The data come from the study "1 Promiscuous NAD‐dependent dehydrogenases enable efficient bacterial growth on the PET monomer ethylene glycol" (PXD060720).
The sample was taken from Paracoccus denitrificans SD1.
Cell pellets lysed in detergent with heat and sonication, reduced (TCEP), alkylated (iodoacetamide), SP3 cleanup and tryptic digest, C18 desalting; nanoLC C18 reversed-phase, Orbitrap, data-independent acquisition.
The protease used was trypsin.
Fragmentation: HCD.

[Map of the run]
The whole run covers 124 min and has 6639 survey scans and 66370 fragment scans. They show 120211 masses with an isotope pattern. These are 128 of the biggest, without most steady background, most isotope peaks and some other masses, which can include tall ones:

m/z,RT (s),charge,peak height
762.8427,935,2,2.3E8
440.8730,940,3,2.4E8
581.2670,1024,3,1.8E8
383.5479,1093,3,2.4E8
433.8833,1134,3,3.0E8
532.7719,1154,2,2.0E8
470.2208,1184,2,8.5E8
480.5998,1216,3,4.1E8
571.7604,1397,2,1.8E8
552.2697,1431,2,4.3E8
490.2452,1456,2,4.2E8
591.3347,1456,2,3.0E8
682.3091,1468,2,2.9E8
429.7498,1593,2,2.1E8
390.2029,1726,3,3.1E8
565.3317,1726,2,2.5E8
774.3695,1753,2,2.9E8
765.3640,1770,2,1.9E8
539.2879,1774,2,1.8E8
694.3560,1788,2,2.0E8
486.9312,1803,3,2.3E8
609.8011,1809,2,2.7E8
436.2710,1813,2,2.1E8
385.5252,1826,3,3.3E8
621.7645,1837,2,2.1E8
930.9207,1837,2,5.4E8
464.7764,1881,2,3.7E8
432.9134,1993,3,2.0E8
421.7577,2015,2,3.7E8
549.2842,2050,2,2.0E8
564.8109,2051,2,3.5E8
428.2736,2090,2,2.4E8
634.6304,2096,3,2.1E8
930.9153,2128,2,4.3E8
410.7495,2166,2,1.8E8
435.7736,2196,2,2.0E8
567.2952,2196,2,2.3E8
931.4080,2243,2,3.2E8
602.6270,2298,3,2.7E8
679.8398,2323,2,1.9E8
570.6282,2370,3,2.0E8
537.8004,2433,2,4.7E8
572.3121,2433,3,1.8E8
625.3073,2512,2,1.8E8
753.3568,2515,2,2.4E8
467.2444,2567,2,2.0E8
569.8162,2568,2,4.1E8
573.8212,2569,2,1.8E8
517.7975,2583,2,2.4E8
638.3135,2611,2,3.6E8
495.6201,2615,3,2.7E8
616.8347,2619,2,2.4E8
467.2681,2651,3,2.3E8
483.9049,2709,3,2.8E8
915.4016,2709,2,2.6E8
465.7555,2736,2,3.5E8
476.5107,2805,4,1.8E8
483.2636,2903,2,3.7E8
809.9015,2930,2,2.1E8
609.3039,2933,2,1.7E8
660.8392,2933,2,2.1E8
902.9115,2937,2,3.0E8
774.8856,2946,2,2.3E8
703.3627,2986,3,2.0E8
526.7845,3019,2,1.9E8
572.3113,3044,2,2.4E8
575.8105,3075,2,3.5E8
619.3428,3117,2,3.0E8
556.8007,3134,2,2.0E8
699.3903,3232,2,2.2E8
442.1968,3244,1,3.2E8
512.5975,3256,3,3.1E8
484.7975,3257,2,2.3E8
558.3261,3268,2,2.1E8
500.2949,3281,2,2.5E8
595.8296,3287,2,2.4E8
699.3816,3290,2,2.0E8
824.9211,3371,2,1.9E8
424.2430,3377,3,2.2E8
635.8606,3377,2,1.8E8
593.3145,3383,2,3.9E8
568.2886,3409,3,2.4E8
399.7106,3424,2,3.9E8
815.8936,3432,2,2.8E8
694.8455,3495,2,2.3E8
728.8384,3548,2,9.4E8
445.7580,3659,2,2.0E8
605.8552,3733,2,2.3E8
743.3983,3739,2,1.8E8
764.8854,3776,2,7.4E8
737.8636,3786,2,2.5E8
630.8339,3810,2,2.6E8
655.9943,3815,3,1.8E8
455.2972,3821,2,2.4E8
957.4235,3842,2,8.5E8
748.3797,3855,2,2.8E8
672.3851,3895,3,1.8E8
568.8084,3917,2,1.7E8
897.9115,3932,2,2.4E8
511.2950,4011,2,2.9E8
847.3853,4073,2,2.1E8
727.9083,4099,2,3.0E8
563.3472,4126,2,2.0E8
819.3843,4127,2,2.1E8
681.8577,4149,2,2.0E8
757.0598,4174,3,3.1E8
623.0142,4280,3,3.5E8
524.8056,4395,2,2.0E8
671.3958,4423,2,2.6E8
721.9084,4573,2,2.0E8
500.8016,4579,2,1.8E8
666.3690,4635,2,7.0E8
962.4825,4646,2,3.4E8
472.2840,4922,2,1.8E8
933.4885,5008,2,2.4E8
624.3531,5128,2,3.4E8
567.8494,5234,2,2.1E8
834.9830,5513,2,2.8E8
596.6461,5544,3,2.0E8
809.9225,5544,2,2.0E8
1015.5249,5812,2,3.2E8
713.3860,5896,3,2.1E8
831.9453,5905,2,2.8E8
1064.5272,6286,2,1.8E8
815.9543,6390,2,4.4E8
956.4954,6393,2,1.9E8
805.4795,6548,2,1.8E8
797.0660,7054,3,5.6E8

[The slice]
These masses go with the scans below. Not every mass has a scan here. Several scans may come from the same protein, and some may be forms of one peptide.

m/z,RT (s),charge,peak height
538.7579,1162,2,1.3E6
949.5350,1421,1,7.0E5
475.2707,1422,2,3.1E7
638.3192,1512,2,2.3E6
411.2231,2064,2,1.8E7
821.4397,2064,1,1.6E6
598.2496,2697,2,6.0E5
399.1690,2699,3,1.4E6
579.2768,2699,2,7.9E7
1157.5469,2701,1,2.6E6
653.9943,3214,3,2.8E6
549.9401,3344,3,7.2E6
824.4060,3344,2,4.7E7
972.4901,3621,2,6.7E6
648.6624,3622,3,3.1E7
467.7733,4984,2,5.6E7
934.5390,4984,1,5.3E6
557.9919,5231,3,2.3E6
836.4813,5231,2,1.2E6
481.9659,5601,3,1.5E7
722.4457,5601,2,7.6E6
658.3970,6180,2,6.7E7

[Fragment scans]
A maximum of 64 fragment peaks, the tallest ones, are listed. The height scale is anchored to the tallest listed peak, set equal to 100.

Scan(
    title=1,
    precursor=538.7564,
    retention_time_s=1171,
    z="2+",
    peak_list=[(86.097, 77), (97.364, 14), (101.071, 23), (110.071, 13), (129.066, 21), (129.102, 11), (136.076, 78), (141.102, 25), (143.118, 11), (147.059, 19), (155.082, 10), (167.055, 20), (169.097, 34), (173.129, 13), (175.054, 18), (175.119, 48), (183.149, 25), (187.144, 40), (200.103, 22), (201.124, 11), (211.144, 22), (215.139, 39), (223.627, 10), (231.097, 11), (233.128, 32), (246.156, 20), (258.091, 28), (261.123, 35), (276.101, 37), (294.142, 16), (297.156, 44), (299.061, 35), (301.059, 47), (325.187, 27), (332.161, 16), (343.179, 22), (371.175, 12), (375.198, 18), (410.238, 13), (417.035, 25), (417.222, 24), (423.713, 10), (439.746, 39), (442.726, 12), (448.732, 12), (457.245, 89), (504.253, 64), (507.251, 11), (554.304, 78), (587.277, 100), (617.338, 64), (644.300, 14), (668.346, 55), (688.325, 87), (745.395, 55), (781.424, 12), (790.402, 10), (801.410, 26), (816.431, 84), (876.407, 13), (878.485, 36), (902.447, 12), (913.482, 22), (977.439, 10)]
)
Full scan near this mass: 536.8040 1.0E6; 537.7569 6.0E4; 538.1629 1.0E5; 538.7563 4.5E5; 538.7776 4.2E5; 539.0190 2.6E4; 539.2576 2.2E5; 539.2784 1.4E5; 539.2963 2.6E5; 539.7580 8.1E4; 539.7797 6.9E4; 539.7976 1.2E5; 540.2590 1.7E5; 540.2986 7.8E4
Call: CATITPDEAR
Estimated confidence: strong
From: Isocitrate dehydrogenase [NADP] (Pden_2961, A1B6A1)
Ion assignments:
Imm-L/I: 86.097
a2: 147.059
b2: 175.054
y1: 175.119
y2: 246.156
b3-18: 258.091
b3: 276.101
y5^2: 294.142
b4-18: 371.175
y3: 375.198
y8-18^2: 442.726
y6: 688.325
y7: 801.410
Apparently also in the isolation window: YPAQLSGGQR/2 at m/z 538.78, with b2 261.123, b3 332.161, y4 417.222, y5 504.253, y6 617.338, y7 745.395, y8 816.431, y9 913.482

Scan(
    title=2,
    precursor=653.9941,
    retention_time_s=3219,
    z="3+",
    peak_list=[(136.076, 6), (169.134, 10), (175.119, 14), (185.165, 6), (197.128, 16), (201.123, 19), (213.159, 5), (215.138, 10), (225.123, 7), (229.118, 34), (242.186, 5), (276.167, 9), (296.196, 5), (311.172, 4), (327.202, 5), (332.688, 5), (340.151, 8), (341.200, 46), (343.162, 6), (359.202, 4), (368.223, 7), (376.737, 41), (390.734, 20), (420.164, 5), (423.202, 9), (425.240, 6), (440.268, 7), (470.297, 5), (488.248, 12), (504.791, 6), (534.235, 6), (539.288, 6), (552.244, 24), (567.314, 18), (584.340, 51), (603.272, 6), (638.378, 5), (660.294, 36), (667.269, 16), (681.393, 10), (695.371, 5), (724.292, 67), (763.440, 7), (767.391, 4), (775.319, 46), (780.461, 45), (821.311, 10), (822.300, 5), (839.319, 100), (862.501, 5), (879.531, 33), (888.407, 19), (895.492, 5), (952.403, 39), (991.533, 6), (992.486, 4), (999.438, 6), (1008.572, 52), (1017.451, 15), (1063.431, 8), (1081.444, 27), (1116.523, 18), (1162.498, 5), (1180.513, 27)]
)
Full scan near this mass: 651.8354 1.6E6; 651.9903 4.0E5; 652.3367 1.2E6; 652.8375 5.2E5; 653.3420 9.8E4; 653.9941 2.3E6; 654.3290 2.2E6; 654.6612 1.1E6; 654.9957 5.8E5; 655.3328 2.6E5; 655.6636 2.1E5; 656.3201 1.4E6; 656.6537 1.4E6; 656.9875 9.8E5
Call: IKVENPVVELDGDEM[+15.9949]TR
Estimated confidence: very strong
From: Isocitrate dehydrogenase [NADP] (Pden_2961, A1B6A1)
Ion assignments:
int(PV-28): 169.134
y1: 175.119
int(PV): 197.128
int(VE-28): 201.123
int(VE): 229.118
b2: 242.186
y2: 276.167
int(PVV): 296.196
int(NPV): 311.172
b6-17^2: 332.688
b6^2: 341.200
int(VEN): 343.162
y3-64: 359.202
b7^2: 390.734
y7^2: 420.164
y3: 423.202
int(PVVE): 425.240
b8^2: 440.268
b4: 470.297
y4-64: 488.248
b9^2: 504.791
y4-18: 534.235
y4: 552.244
b5-17: 567.314
b5: 584.340
y5-64: 603.272
y6-64: 660.294
y5: 667.269
b6: 681.393
y6: 724.292
b7-17: 763.440
y7-64: 775.319
b7: 780.461
y7-18: 821.311
y7-17: 822.300
y7: 839.319
b8-17: 862.501
b8: 879.531
y8-64: 888.407
y8: 952.403
b9: 1008.572
y9-64: 1017.451
y9-18: 1063.431
y9: 1081.444
y10-64: 1116.523
y10-18: 1162.498
y10: 1180.513

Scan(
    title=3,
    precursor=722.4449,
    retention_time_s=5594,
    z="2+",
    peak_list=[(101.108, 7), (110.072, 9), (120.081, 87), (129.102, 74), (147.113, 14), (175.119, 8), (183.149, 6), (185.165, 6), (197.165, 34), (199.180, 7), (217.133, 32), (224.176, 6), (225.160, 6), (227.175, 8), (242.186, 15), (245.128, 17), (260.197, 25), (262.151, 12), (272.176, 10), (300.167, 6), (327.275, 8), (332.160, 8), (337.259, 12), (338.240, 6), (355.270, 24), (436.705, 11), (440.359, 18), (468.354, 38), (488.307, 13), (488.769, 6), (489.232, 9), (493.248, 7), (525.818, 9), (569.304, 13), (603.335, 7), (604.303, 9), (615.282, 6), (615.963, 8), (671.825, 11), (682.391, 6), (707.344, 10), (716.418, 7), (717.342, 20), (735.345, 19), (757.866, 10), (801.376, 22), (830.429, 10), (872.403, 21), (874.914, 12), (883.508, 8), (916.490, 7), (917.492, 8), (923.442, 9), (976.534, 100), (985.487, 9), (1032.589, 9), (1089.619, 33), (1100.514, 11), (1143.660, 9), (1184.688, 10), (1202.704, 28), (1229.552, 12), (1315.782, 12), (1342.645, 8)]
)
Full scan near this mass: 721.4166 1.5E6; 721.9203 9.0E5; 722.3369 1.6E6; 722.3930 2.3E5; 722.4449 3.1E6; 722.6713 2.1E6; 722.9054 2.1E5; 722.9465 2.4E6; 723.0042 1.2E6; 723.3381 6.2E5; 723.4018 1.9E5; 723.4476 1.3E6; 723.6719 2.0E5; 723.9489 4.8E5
Call: KLILPYLDLDLK
Estimated confidence: weak
Other possibilities: KLILPYLDIDLK (weak)
Mass alone cannot separate the I and L versions.
From: Isocitrate dehydrogenase [NADP] (Pden_2961, A1B6A1)
Ion assignments for the leading candidate:
a1: 101.108
y1-18: 129.102
y1: 147.113
b2-18: 224.176
b2-17: 225.160
b2: 242.186
y2: 260.197
a3: 327.275
b3-18: 337.259
b3-17: 338.240
b3: 355.270
a4: 440.359
b4: 468.354
y4: 488.307
y8^2: 488.769
int(PYLD): 489.232
y5: 603.335
y6: 716.418
int(PYLDLD): 717.342
y8: 976.534
y9: 1089.619
b10: 1184.688
y10: 1202.704
y11: 1315.782
Apparently also in the isolation window: GDFPFSTALEDIHMNVESR/3 at m/z 722.34, with y1 175.119, y2 262.151, y5 604.303, y6 735.345, y7 872.403, y8 985.487, y9 1100.514, y10 1229.552, y11 1342.645

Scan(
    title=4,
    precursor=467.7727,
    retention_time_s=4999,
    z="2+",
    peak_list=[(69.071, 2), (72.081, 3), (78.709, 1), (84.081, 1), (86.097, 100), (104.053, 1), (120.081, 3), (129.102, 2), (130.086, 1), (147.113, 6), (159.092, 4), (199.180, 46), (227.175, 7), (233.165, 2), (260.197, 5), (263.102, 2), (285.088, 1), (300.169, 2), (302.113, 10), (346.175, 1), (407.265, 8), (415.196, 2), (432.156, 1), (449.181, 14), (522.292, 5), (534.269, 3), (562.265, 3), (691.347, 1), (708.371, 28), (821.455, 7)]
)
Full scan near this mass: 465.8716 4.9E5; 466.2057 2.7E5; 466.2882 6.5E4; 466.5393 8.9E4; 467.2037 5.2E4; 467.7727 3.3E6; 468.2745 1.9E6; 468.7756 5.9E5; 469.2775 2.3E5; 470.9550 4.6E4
Call: IIWDFIK
Estimated confidence: very strong
From: Isocitrate dehydrogenase [NADP] (Pden_2961, A1B6A1)
Ion assignments:
Imm-K-17: 84.081
Imm-L/I: 86.097
Imm-F: 120.081
y1-18: 129.102
y1-17: 130.086
y1: 147.113
Imm-W: 159.092
a2: 199.180
b2: 227.175
y2: 260.197
int(DF): 263.102
int(IW): 300.169
int(WD): 302.113
y5-17^2: 346.175
y3: 407.265
int(IWD): 415.196
int(WDF): 449.181
y4: 522.292
int(IWDF): 562.265
y5-17: 691.347
y5: 708.371
y6: 821.455

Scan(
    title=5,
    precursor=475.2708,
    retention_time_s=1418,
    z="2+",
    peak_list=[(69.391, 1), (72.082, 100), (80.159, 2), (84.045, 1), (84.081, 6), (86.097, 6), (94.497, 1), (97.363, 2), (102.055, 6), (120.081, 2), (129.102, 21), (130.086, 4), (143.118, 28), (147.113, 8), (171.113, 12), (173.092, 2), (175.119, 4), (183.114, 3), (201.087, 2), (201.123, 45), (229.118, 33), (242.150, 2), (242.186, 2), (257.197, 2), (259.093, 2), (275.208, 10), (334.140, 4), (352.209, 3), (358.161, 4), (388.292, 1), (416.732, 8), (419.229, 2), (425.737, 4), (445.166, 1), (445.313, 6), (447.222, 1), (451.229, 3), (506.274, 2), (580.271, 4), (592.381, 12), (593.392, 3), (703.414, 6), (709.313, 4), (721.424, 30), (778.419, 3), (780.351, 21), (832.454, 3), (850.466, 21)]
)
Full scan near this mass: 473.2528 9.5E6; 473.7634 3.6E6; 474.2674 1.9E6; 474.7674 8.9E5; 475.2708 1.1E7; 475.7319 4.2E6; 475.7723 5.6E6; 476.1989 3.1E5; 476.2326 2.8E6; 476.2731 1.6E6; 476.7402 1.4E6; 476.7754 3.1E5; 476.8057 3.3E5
Call: VEEFGLKK
Estimated confidence: very strong
From: Isocitrate dehydrogenase [NADP] (Pden_2961, A1B6A1)
Ion assignments:
Imm-V: 72.082
Imm-E-18: 84.045
Imm-K-17: 84.081
Imm-L/I: 86.097
Imm-E: 102.055
Imm-F: 120.081
y1-18: 129.102
y1-17: 130.086
int(GL-28): 143.118
y1: 147.113
int(GL): 171.113
a2: 201.123
b2: 229.118
int(LK): 242.186
y2-18: 257.197
int(EE): 259.093
y2: 275.208
int(EFG): 334.140
y6-18^2: 352.209
b3: 358.161
y3: 388.292
y7-18^2: 416.732
y7^2: 425.737
y4: 445.313
int(EFGL): 447.222
y5: 592.381
y6-18: 703.414
y6: 721.424
y7-18: 832.454
y7: 850.466

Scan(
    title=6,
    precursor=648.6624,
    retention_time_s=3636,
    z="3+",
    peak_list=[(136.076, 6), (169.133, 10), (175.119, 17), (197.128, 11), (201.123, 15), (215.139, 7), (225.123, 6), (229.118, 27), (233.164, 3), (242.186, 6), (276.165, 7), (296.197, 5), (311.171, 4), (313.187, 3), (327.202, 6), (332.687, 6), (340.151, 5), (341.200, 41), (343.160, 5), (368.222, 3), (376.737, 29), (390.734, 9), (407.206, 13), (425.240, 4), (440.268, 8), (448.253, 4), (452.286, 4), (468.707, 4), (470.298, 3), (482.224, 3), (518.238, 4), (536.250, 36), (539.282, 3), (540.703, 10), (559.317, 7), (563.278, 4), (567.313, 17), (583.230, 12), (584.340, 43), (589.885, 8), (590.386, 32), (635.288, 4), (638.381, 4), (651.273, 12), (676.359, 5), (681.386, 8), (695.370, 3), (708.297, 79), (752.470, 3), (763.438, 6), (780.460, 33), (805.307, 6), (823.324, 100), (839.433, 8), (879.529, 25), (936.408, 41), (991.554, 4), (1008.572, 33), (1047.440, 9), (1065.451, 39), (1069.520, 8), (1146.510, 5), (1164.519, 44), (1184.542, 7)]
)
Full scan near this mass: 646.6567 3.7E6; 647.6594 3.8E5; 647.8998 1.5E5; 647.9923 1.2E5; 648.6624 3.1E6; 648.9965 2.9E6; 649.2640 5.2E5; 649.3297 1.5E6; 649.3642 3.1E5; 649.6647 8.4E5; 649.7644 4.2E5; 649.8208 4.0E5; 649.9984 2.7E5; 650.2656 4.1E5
Compared with scan 2, the neutral mass is about 16.00 Da lighter. Shared peaks include scan 2's b6^2, b7, b7^2, b8, b8^2, b9, y1 and y2. Moved by the same mass: that scan's y3 to 407.206, y4 to 536.250, y5 to 651.273, y6 to 708.297, y7 to 823.324.
Call: IKVENPVVELDGDEMTR
Estimated confidence: very strong
From: Isocitrate dehydrogenase [NADP] (Pden_2961, A1B6A1)
Ion assignments:
int(PV-28): 169.133
y1: 175.119
int(PV): 197.128
int(VE-28): 201.123
int(VE): 229.118
b2: 242.186
y2: 276.165
int(PVV): 296.197
int(NPV): 311.171
b6-17^2: 332.687
b6^2: 341.200
int(VEN): 343.160
b7^2: 390.734
y3: 407.206
int(PVVE): 425.240
b8^2: 440.268
b4-18: 452.286
y8^2: 468.707
b4: 470.298
y4-18: 518.238
y4: 536.250
b5-17: 567.313
b5: 584.340
y5: 651.273
b6: 681.386
y6: 708.297
a7: 752.470
b7-17: 763.438
b7: 780.460
y7-18: 805.307
y7: 823.324
b8: 879.529
y8: 936.408
b9-17: 991.554
b9: 1008.572
y9-18: 1047.440
y9: 1065.451
y10-18: 1146.510
y10: 1164.519

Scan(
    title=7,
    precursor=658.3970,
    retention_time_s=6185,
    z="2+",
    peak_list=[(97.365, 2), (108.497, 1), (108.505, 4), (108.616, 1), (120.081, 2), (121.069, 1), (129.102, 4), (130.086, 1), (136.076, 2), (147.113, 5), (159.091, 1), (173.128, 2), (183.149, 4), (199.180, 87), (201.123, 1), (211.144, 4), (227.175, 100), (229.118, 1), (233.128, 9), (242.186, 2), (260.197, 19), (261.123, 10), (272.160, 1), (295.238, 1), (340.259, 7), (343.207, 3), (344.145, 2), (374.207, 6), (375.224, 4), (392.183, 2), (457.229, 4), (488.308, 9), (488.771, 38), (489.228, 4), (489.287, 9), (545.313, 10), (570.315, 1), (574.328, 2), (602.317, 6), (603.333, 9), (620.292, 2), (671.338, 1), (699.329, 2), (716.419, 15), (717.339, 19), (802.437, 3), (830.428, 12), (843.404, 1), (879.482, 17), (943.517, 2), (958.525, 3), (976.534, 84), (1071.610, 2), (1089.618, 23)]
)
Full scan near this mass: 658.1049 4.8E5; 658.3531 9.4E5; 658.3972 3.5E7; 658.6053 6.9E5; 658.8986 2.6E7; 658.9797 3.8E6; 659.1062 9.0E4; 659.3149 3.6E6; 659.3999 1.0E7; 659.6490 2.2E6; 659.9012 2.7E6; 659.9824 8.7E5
Call: LILPYLDLDLK
Estimated confidence: weak
Other possibilities: LILPYLDIDLK (weak)
Mass alone cannot separate the I and L versions.
From: Isocitrate dehydrogenase [NADP] (Pden_2961, A1B6A1)
Ion assignments for the leading candidate:
y1-18: 129.102
y1-17: 130.086
Imm-Y: 136.076
y1: 147.113
int(LP-28): 183.149
a2: 199.180
int(LD-28): 201.123
int(LP): 211.144
b2: 227.175
int(LD): 229.118
int(PY-28): 233.128
y2-18: 242.186
y2: 260.197
int(PY): 261.123
b3: 340.259
int(DLD): 344.145
int(LPY): 374.207
y3: 375.224
int(YLD): 392.183
int(LDLD): 457.229
y4: 488.308
y8^2: 488.771
y9^2: 545.313
int(PYLDL): 602.317
y5: 603.333
y6: 716.419
y7: 879.482
y8-18: 958.525
y8: 976.534
y9-18: 1071.610
y9: 1089.618

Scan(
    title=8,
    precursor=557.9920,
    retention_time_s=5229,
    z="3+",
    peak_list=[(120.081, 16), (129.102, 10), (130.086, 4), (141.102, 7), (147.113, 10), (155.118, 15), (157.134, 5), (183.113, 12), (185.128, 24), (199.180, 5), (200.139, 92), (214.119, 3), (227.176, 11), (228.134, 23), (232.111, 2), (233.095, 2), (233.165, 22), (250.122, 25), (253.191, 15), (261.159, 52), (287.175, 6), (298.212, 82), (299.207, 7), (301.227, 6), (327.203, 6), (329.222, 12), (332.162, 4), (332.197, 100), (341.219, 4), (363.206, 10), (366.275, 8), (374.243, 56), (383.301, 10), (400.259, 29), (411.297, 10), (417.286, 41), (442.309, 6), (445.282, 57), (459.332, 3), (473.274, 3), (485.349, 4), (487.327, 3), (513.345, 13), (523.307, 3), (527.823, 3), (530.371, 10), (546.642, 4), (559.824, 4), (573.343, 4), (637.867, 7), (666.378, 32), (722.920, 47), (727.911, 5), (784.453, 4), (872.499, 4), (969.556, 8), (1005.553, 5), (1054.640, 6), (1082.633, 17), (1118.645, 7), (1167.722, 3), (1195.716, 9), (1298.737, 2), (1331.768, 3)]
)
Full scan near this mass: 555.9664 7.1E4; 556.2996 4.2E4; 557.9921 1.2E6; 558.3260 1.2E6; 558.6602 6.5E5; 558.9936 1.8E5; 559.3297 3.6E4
Call: NILGGVIFREPIICK
Estimated confidence: strong
From: Isocitrate dehydrogenase [NADP] (Pden_2961, A1B6A1)
Ion assignments:
Imm-F: 120.081
y1-18: 129.102
y1-17: 130.086
y1: 147.113
a2: 200.139
int(GGV): 214.119
b2: 228.134
y2-18: 232.111
y2-17: 233.095
y2: 250.122
y5^2: 287.175
int(LGGV): 327.203
b3: 341.219
y3: 363.206
y9^2: 559.824
y5: 573.343
y11^2: 637.867
y12^2: 666.378
y13^2: 722.920
y8: 1005.553
y9: 1118.645

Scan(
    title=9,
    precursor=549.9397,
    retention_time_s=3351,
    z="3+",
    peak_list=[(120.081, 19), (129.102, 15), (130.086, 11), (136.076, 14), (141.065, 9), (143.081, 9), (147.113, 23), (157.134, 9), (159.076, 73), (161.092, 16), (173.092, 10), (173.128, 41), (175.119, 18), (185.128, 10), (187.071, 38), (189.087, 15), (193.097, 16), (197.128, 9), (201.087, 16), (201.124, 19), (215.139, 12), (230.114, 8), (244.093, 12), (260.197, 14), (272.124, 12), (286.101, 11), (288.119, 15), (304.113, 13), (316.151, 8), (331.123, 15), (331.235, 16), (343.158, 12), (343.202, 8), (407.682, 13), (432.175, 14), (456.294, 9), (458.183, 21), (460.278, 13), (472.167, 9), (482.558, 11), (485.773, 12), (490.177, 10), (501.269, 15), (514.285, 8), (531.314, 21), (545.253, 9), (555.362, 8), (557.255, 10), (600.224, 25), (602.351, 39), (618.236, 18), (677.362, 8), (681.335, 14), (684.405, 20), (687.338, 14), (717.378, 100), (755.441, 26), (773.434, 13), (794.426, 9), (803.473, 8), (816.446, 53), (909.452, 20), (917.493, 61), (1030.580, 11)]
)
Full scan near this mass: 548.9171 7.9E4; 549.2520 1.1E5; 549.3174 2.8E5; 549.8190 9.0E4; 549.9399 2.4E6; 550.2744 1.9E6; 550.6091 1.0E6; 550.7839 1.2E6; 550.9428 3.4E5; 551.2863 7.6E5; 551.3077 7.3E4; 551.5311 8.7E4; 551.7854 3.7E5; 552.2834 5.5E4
Call: DATSDQITVDAAEAIK
Estimated confidence: very strong
From: Isocitrate dehydrogenase [NADP] (Pden_2961, A1B6A1)
Ion assignments:
y1-18: 129.102
y1-17: 130.086
int(AA): 143.081
y1: 147.113
int(AI-28): 157.134
a2: 159.076
int(TS-28): 161.092
int(AT): 173.092
int(TV-28): 173.128
int(AI): 185.128
b2: 187.071
int(TS): 189.087
int(IT-18): 197.128
int(AE): 201.087
int(TV): 201.124
int(IT): 215.139
int(DQ): 244.093
y2: 260.197
int(AAE): 272.124
b3: 288.119
int(TSD): 304.113
int(TVD): 316.151
int(SDQ): 331.123
y3: 331.235
int(TSDQ): 432.175
y4: 460.278
b5-18: 472.167
b5: 490.177
y5-17: 514.285
y5: 531.314
b6-18: 600.224
y6: 602.351
b6: 618.236
y7: 717.378
y8: 816.446
y9: 917.493
y10: 1030.580

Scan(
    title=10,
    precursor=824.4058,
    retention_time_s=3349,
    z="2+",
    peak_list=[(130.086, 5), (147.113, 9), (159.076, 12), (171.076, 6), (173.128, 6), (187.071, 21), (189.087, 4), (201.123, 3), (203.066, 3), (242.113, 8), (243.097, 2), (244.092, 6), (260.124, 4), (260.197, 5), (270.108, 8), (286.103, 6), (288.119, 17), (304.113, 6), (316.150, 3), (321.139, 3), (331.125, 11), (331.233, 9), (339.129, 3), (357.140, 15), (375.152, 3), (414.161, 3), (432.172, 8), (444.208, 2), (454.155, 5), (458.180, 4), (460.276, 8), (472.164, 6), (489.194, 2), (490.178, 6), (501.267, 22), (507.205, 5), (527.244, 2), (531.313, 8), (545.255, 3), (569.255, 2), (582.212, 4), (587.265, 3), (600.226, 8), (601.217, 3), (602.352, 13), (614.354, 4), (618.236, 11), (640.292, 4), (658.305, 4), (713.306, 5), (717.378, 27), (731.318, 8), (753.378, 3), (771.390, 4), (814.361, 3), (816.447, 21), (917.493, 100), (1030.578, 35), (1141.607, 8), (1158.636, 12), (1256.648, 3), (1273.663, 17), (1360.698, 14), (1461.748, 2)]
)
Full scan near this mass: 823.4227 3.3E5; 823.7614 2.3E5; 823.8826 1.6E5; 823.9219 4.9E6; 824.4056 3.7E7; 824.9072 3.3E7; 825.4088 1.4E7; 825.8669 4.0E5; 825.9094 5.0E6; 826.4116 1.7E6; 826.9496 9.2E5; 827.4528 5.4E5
The same neutral mass as scan 9, in a different charge state and at about the same time. Recurring here: that scan's y3, y4, y5, y6, y7, y8, y9 and y10.
Call: DATSDQITVDAAEAIK
Estimated confidence: very strong
From: Isocitrate dehydrogenase [NADP] (Pden_2961, A1B6A1)
Ion assignments:
y1-17: 130.086
y1: 147.113
a2: 159.076
int(TS-18): 171.076
int(TV-28): 173.128
b2: 187.071
int(TS): 189.087
int(TV): 201.123
int(SD): 203.066
int(DQ): 244.092
a3: 260.124
y2: 260.197
b3-18: 270.108
int(TSD-18): 286.103
b3: 288.119
int(TSD): 304.113
int(TVD): 316.150
int(SDQ): 331.125
y3: 331.233
b4-18: 357.140
b4: 375.152
int(TSDQ): 432.172
int(SDQI): 444.208
y4: 460.276
b5-18: 472.164
b5: 490.178
y5: 531.313
b6-18: 600.226
y6: 602.352
b6: 618.236
b7-18: 713.306
y7: 717.378
b7: 731.318
b8-18: 814.361
y8: 816.447
y9: 917.493
y10: 1030.578
y11-17: 1141.607
y11: 1158.636
y12-17: 1256.648
y12: 1273.663
y13: 1360.698
y14: 1461.748

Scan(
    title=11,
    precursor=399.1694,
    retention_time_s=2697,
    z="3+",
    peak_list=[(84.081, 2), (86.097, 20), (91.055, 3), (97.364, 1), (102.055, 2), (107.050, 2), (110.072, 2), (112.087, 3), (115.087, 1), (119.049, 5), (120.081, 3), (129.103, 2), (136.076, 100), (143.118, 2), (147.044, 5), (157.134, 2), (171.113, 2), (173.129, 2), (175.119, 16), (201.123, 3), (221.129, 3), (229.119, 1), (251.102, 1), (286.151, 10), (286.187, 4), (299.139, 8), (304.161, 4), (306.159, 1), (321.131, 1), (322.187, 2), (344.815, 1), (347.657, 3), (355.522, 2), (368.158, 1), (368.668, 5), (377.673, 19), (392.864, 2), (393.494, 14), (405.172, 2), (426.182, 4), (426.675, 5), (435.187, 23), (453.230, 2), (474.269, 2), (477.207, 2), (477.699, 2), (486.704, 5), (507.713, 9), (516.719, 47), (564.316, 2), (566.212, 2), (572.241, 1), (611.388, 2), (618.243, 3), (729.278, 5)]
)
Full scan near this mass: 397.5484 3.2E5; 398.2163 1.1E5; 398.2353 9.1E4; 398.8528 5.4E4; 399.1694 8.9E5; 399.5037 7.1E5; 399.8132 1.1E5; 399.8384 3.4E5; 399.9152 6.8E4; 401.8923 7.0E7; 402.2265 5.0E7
Call: YYDLGIEER with a calcium ion in place of two protons (+37.947 Da) (unlocalised)
Estimated confidence: strong
From: Isocitrate dehydrogenase [NADP] (Pden_2961, A1B6A1)
Ion assignments:
Imm-L/I: 86.097
Imm-E: 102.055
Imm-R-17: 112.087
Imm-Y: 136.076
int(LG-28): 143.118
int(LG): 171.113
y1: 175.119
int(DL-28): 201.123
int(DL): 229.119
y2-18: 286.151
a2: 299.139
y2: 304.161
y5^2: 321.131
y8^3: 344.815
y6-18^2: 368.668
y6^2: 377.673
precursor-17^3: 393.494
y7-18^2: 426.182
y7-17^2: 426.675
y7^2: 435.187
y8-18^2: 507.713
y8^2: 516.719

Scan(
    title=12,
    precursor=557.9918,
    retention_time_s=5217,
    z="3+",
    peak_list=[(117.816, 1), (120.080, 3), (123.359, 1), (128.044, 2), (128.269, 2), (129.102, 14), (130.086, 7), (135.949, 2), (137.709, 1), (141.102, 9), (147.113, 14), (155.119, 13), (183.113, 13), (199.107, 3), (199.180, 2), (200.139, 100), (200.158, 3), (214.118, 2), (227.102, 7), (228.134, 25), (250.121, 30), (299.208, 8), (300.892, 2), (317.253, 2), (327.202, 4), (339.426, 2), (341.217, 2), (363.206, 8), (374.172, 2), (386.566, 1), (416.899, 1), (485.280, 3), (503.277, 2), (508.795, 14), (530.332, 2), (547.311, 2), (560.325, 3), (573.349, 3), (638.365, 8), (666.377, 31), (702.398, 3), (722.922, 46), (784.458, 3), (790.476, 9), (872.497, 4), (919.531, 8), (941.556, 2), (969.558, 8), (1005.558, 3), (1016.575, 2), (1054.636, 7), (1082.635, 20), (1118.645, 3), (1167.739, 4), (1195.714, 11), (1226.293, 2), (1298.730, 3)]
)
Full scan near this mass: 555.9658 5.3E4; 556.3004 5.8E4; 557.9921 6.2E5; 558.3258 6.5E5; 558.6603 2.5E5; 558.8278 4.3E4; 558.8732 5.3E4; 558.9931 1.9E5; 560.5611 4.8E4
The same precursor as scan 8 and at about the same time. Shared peaks include that scan's y1, y2, y3, y5, y8, y9, y12^2 and y13^2.
Call: NILGGVIFREPIICK
Estimated confidence: strong
From: Isocitrate dehydrogenase [NADP] (Pden_2961, A1B6A1)
Ion assignments:
Imm-F: 120.080
y1-18: 129.102
y1-17: 130.086
y1: 147.113
int(EP-28): 199.107
a2: 200.139
int(GGV): 214.118
int(EP): 227.102
b2: 228.134
y2: 250.121
int(LGGV): 327.202
b3: 341.217
y3: 363.206
y8^2: 503.277
y5: 573.349
y12^2: 666.377
y6: 702.398
y13^2: 722.922
y8: 1005.558
y9: 1118.645

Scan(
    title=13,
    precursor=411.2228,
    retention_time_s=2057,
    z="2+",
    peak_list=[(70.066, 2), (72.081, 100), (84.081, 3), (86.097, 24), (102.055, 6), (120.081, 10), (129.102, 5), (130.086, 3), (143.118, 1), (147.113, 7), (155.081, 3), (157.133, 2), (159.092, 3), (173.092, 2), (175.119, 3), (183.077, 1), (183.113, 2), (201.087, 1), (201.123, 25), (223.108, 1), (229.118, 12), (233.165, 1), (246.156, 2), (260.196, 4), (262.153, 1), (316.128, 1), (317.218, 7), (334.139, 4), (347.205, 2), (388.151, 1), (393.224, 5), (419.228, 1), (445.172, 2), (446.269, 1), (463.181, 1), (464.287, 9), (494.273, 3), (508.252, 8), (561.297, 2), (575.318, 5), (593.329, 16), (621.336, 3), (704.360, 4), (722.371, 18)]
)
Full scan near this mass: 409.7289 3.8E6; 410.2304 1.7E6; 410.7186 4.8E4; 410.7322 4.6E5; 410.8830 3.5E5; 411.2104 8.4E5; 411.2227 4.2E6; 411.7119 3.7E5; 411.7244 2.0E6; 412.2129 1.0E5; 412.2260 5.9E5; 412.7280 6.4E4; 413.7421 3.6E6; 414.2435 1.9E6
Compared with scan 5, the neutral mass is about 128.10 Da lighter. The peaks in common include that scan's b2 and y1. Moved by the same mass: scan 5's y3 to 260.196 (y2 here), y4 to 317.218 (y3 here), y5 to 464.287 (y4 here), y6 to 593.329 (y5 here), y7 to 722.371 (y6 here).
Call: VEEFGLK
Estimated confidence: very strong
From: Isocitrate dehydrogenase [NADP] (Pden_2961, A1B6A1)
Ion assignments:
Imm-V: 72.081
Imm-K-17: 84.081
Imm-L/I: 86.097
Imm-E: 102.055
Imm-F: 120.081
y1-18: 129.102
y1-17: 130.086
y1: 147.113
a2: 201.123
b2: 229.118
y2: 260.196
int(EFG-18): 316.128
y3: 317.218
int(EFG): 334.139
int(EEFG): 463.181
y4: 464.287
y5-18: 575.318
y5: 593.329
y6-18: 704.360
y6: 722.371

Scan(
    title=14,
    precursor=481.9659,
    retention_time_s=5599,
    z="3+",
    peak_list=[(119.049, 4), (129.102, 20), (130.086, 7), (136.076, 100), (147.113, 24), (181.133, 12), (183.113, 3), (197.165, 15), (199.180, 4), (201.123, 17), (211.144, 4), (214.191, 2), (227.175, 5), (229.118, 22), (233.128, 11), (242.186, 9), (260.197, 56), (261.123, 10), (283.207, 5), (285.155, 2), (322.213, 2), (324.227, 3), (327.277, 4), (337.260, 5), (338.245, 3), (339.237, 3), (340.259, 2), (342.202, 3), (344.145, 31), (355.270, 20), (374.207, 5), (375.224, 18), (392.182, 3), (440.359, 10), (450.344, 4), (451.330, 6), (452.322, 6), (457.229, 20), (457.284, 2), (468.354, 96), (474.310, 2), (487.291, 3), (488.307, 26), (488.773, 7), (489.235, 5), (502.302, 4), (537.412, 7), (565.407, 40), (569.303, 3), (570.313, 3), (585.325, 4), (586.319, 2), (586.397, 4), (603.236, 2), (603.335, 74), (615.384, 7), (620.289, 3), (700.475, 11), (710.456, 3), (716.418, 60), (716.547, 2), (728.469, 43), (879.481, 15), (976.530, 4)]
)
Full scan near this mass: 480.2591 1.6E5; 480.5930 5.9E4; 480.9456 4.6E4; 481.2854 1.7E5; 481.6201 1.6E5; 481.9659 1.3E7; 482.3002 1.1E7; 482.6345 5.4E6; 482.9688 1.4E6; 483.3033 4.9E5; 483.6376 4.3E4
Call: KLILPYLDLDLK
Estimated confidence: weak
Other possibilities: KLILPYLDIDLK (weak)
Mass alone cannot separate the I and L versions.
From: Isocitrate dehydrogenase [NADP] (Pden_2961, A1B6A1)
Ion assignments for the leading candidate:
y1-18: 129.102
y1-17: 130.086
Imm-Y: 136.076
y1: 147.113
int(LI-28): 199.180
int(LD-28): 201.123
int(LP): 211.144
a2: 214.191
int(LI): 227.175
int(LD): 229.118
int(PY-28): 233.128
b2: 242.186
y2: 260.197
int(PY): 261.123
b5^2: 283.207
int(ILP): 324.227
a3: 327.277
b3-18: 337.260
b3-17: 338.245
int(LIL): 340.259
int(LDL): 342.202
int(DLD): 344.145
b3: 355.270
int(LPY): 374.207
y3: 375.224
int(YLD): 392.182
a4: 440.359
b4-18: 450.344
b4-17: 451.330
int(LDLD): 457.229
b4: 468.354
int(ILPY): 487.291
y4: 488.307
y8^2: 488.773
int(PYLD): 489.235
a5: 537.412
b5: 565.407
y5-18: 585.325
y5: 603.335
a6: 700.475
b6-18: 710.456
y6: 716.418
b6: 728.469
y7: 879.481
y8: 976.530

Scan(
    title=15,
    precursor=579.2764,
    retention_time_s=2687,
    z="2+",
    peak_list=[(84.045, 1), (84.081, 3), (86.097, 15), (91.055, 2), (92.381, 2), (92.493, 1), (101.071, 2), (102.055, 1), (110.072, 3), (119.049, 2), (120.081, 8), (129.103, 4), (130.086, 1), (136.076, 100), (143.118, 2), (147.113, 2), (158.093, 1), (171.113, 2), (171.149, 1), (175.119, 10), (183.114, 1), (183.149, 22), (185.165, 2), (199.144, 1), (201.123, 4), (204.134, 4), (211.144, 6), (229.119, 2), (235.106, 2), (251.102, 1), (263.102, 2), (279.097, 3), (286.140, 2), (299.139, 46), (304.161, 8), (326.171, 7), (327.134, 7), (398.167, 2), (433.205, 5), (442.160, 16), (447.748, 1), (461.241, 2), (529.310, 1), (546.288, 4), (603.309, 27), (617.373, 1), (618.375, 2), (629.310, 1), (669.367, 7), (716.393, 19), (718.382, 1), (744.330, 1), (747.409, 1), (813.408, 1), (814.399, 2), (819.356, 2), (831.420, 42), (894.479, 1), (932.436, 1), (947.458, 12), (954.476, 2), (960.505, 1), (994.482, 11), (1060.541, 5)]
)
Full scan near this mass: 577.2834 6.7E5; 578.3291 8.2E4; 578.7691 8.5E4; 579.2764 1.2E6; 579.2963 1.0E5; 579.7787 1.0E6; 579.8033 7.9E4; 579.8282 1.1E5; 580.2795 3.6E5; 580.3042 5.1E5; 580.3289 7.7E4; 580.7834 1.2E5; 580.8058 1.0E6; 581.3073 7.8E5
Call: YYDLGIEER
Estimated confidence: very strong
From: Isocitrate dehydrogenase [NADP] (Pden_2961, A1B6A1)
Ion assignments:
Imm-E-18: 84.045
Imm-L/I: 86.097
Imm-E: 102.055
Imm-Y: 136.076
int(LG-28): 143.118
y1-17: 158.093
int(LG): 171.113
y1: 175.119
int(DL-28): 201.123
int(DL): 229.119
int(YD-28): 251.102
int(YD): 279.097
int(DLG): 286.140
a2: 299.139
y2: 304.161
b2: 327.134
y3: 433.205
b3: 442.160
y4: 546.288
y5: 603.309
y6: 716.393
y7-18: 813.408
y7-17: 814.399
y7: 831.420
y8: 994.482

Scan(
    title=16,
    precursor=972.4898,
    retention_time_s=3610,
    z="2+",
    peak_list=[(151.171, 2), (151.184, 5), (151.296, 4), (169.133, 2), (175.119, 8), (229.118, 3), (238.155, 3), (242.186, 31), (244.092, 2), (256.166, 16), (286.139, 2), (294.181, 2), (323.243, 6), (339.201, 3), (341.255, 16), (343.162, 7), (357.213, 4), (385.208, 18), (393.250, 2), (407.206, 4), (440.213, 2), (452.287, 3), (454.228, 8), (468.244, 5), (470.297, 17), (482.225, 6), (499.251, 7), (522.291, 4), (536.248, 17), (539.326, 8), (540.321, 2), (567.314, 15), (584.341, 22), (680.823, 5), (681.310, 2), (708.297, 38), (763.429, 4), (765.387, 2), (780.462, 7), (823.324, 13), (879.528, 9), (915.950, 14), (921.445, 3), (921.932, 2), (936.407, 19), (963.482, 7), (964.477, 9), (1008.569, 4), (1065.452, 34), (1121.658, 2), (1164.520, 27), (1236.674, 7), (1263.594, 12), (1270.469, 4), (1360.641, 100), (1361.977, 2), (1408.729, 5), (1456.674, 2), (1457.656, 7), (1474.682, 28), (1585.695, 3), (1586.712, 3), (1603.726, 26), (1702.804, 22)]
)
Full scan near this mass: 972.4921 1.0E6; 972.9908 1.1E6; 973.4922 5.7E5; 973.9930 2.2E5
Same neutral mass as scan 6, in a different charge state and at about the same time. The peaks in common include scan 6's y1, y3, y4, y6, y7, y8, y9 and y10.
Call: IKVENPVVELDGDEMTR
Estimated confidence: very strong
From: Isocitrate dehydrogenase [NADP] (Pden_2961, A1B6A1)
Ion assignments:
y1: 175.119
int(VE): 229.118
b2: 242.186
int(EN): 244.092
int(LDG): 286.139
b3-18: 323.243
int(KVE-18): 339.201
b3: 341.255
int(VEN): 343.162
int(KVE): 357.213
y3: 407.206
int(VENP): 440.213
b4-18: 452.287
b4: 470.297
y4: 536.248
b5-17: 567.314
b5: 584.341
y12^2: 680.823
y6: 708.297
b7-17: 763.429
b7: 780.462
y7: 823.324
b8: 879.528
y16^2: 915.950
y8: 936.407
precursor-18^2: 963.482
b9: 1008.569
y9: 1065.452
b10: 1121.658
y10: 1164.520
b11: 1236.674
y11: 1263.594
y12: 1360.641
b13: 1408.729
y13-18: 1456.674
y13-17: 1457.656
y13: 1474.682
y14-17: 1586.712
y14: 1603.726
y15: 1702.804

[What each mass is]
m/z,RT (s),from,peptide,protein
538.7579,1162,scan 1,CATITPDEAR,Isocitrate dehydrogenase [NADP] (A1B6A1)
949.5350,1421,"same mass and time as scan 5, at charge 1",VEEFGLKK,Isocitrate dehydrogenase [NADP] (A1B6A1)
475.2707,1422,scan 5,VEEFGLKK,Isocitrate dehydrogenase [NADP] (A1B6A1)
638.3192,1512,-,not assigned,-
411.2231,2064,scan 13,VEEFGLK,Isocitrate dehydrogenase [NADP] (A1B6A1)
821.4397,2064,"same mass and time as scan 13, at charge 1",VEEFGLK,Isocitrate dehydrogenase [NADP] (A1B6A1)
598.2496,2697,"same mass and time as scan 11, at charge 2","YYDLGIEER plus a calcium ion in place of two protons (+37.947 Da), site not determined",Isocitrate dehydrogenase [NADP] (A1B6A1)
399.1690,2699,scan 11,YYDLGIEER with a calcium ion in place of two protons (+37.947 Da) (unlocalised),Isocitrate dehydrogenase [NADP] (A1B6A1)
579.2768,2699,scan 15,YYDLGIEER,Isocitrate dehydrogenase [NADP] (A1B6A1)
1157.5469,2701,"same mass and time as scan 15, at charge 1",YYDLGIEER,Isocitrate dehydrogenase [NADP] (A1B6A1)
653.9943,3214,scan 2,IKVENPVVELDGDEM[+15.9949]TR,Isocitrate dehydrogenase [NADP] (A1B6A1)
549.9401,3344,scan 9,DATSDQITVDAAEAIK,Isocitrate dehydrogenase [NADP] (A1B6A1)
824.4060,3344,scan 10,DATSDQITVDAAEAIK,Isocitrate dehydrogenase [NADP] (A1B6A1)
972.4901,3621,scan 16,IKVENPVVELDGDEMTR,Isocitrate dehydrogenase [NADP] (A1B6A1)
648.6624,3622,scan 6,IKVENPVVELDGDEMTR,Isocitrate dehydrogenase [NADP] (A1B6A1)
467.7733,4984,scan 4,IIWDFIK,Isocitrate dehydrogenase [NADP] (A1B6A1)
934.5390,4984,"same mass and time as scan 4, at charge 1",IIWDFIK,Isocitrate dehydrogenase [NADP] (A1B6A1)
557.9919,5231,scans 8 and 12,NILGGVIFREPIICK,Isocitrate dehydrogenase [NADP] (A1B6A1)
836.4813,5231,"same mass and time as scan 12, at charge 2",NILGGVIFREPIICK,Isocitrate dehydrogenase [NADP] (A1B6A1)
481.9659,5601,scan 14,KLILPYLDLDLK (I or L uncertain),Isocitrate dehydrogenase [NADP] (A1B6A1)
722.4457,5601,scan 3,KLILPYLDLDLK (I or L uncertain),Isocitrate dehydrogenase [NADP] (A1B6A1)
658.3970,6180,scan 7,LILPYLDLDLK (I or L uncertain),Isocitrate dehydrogenase [NADP] (A1B6A1)

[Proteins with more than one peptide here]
- Scans 1, 2, 3, 4, 5, 6, 7, 8, 9, 10, 11, 12, 13, 14, 15 and 16: 10 peptides of Isocitrate dehydrogenase [NADP] (Pden_2961, A1B6A1). These scans cover residues 4-27, 29-65, 73-90 and 101-115 of its 404 residues.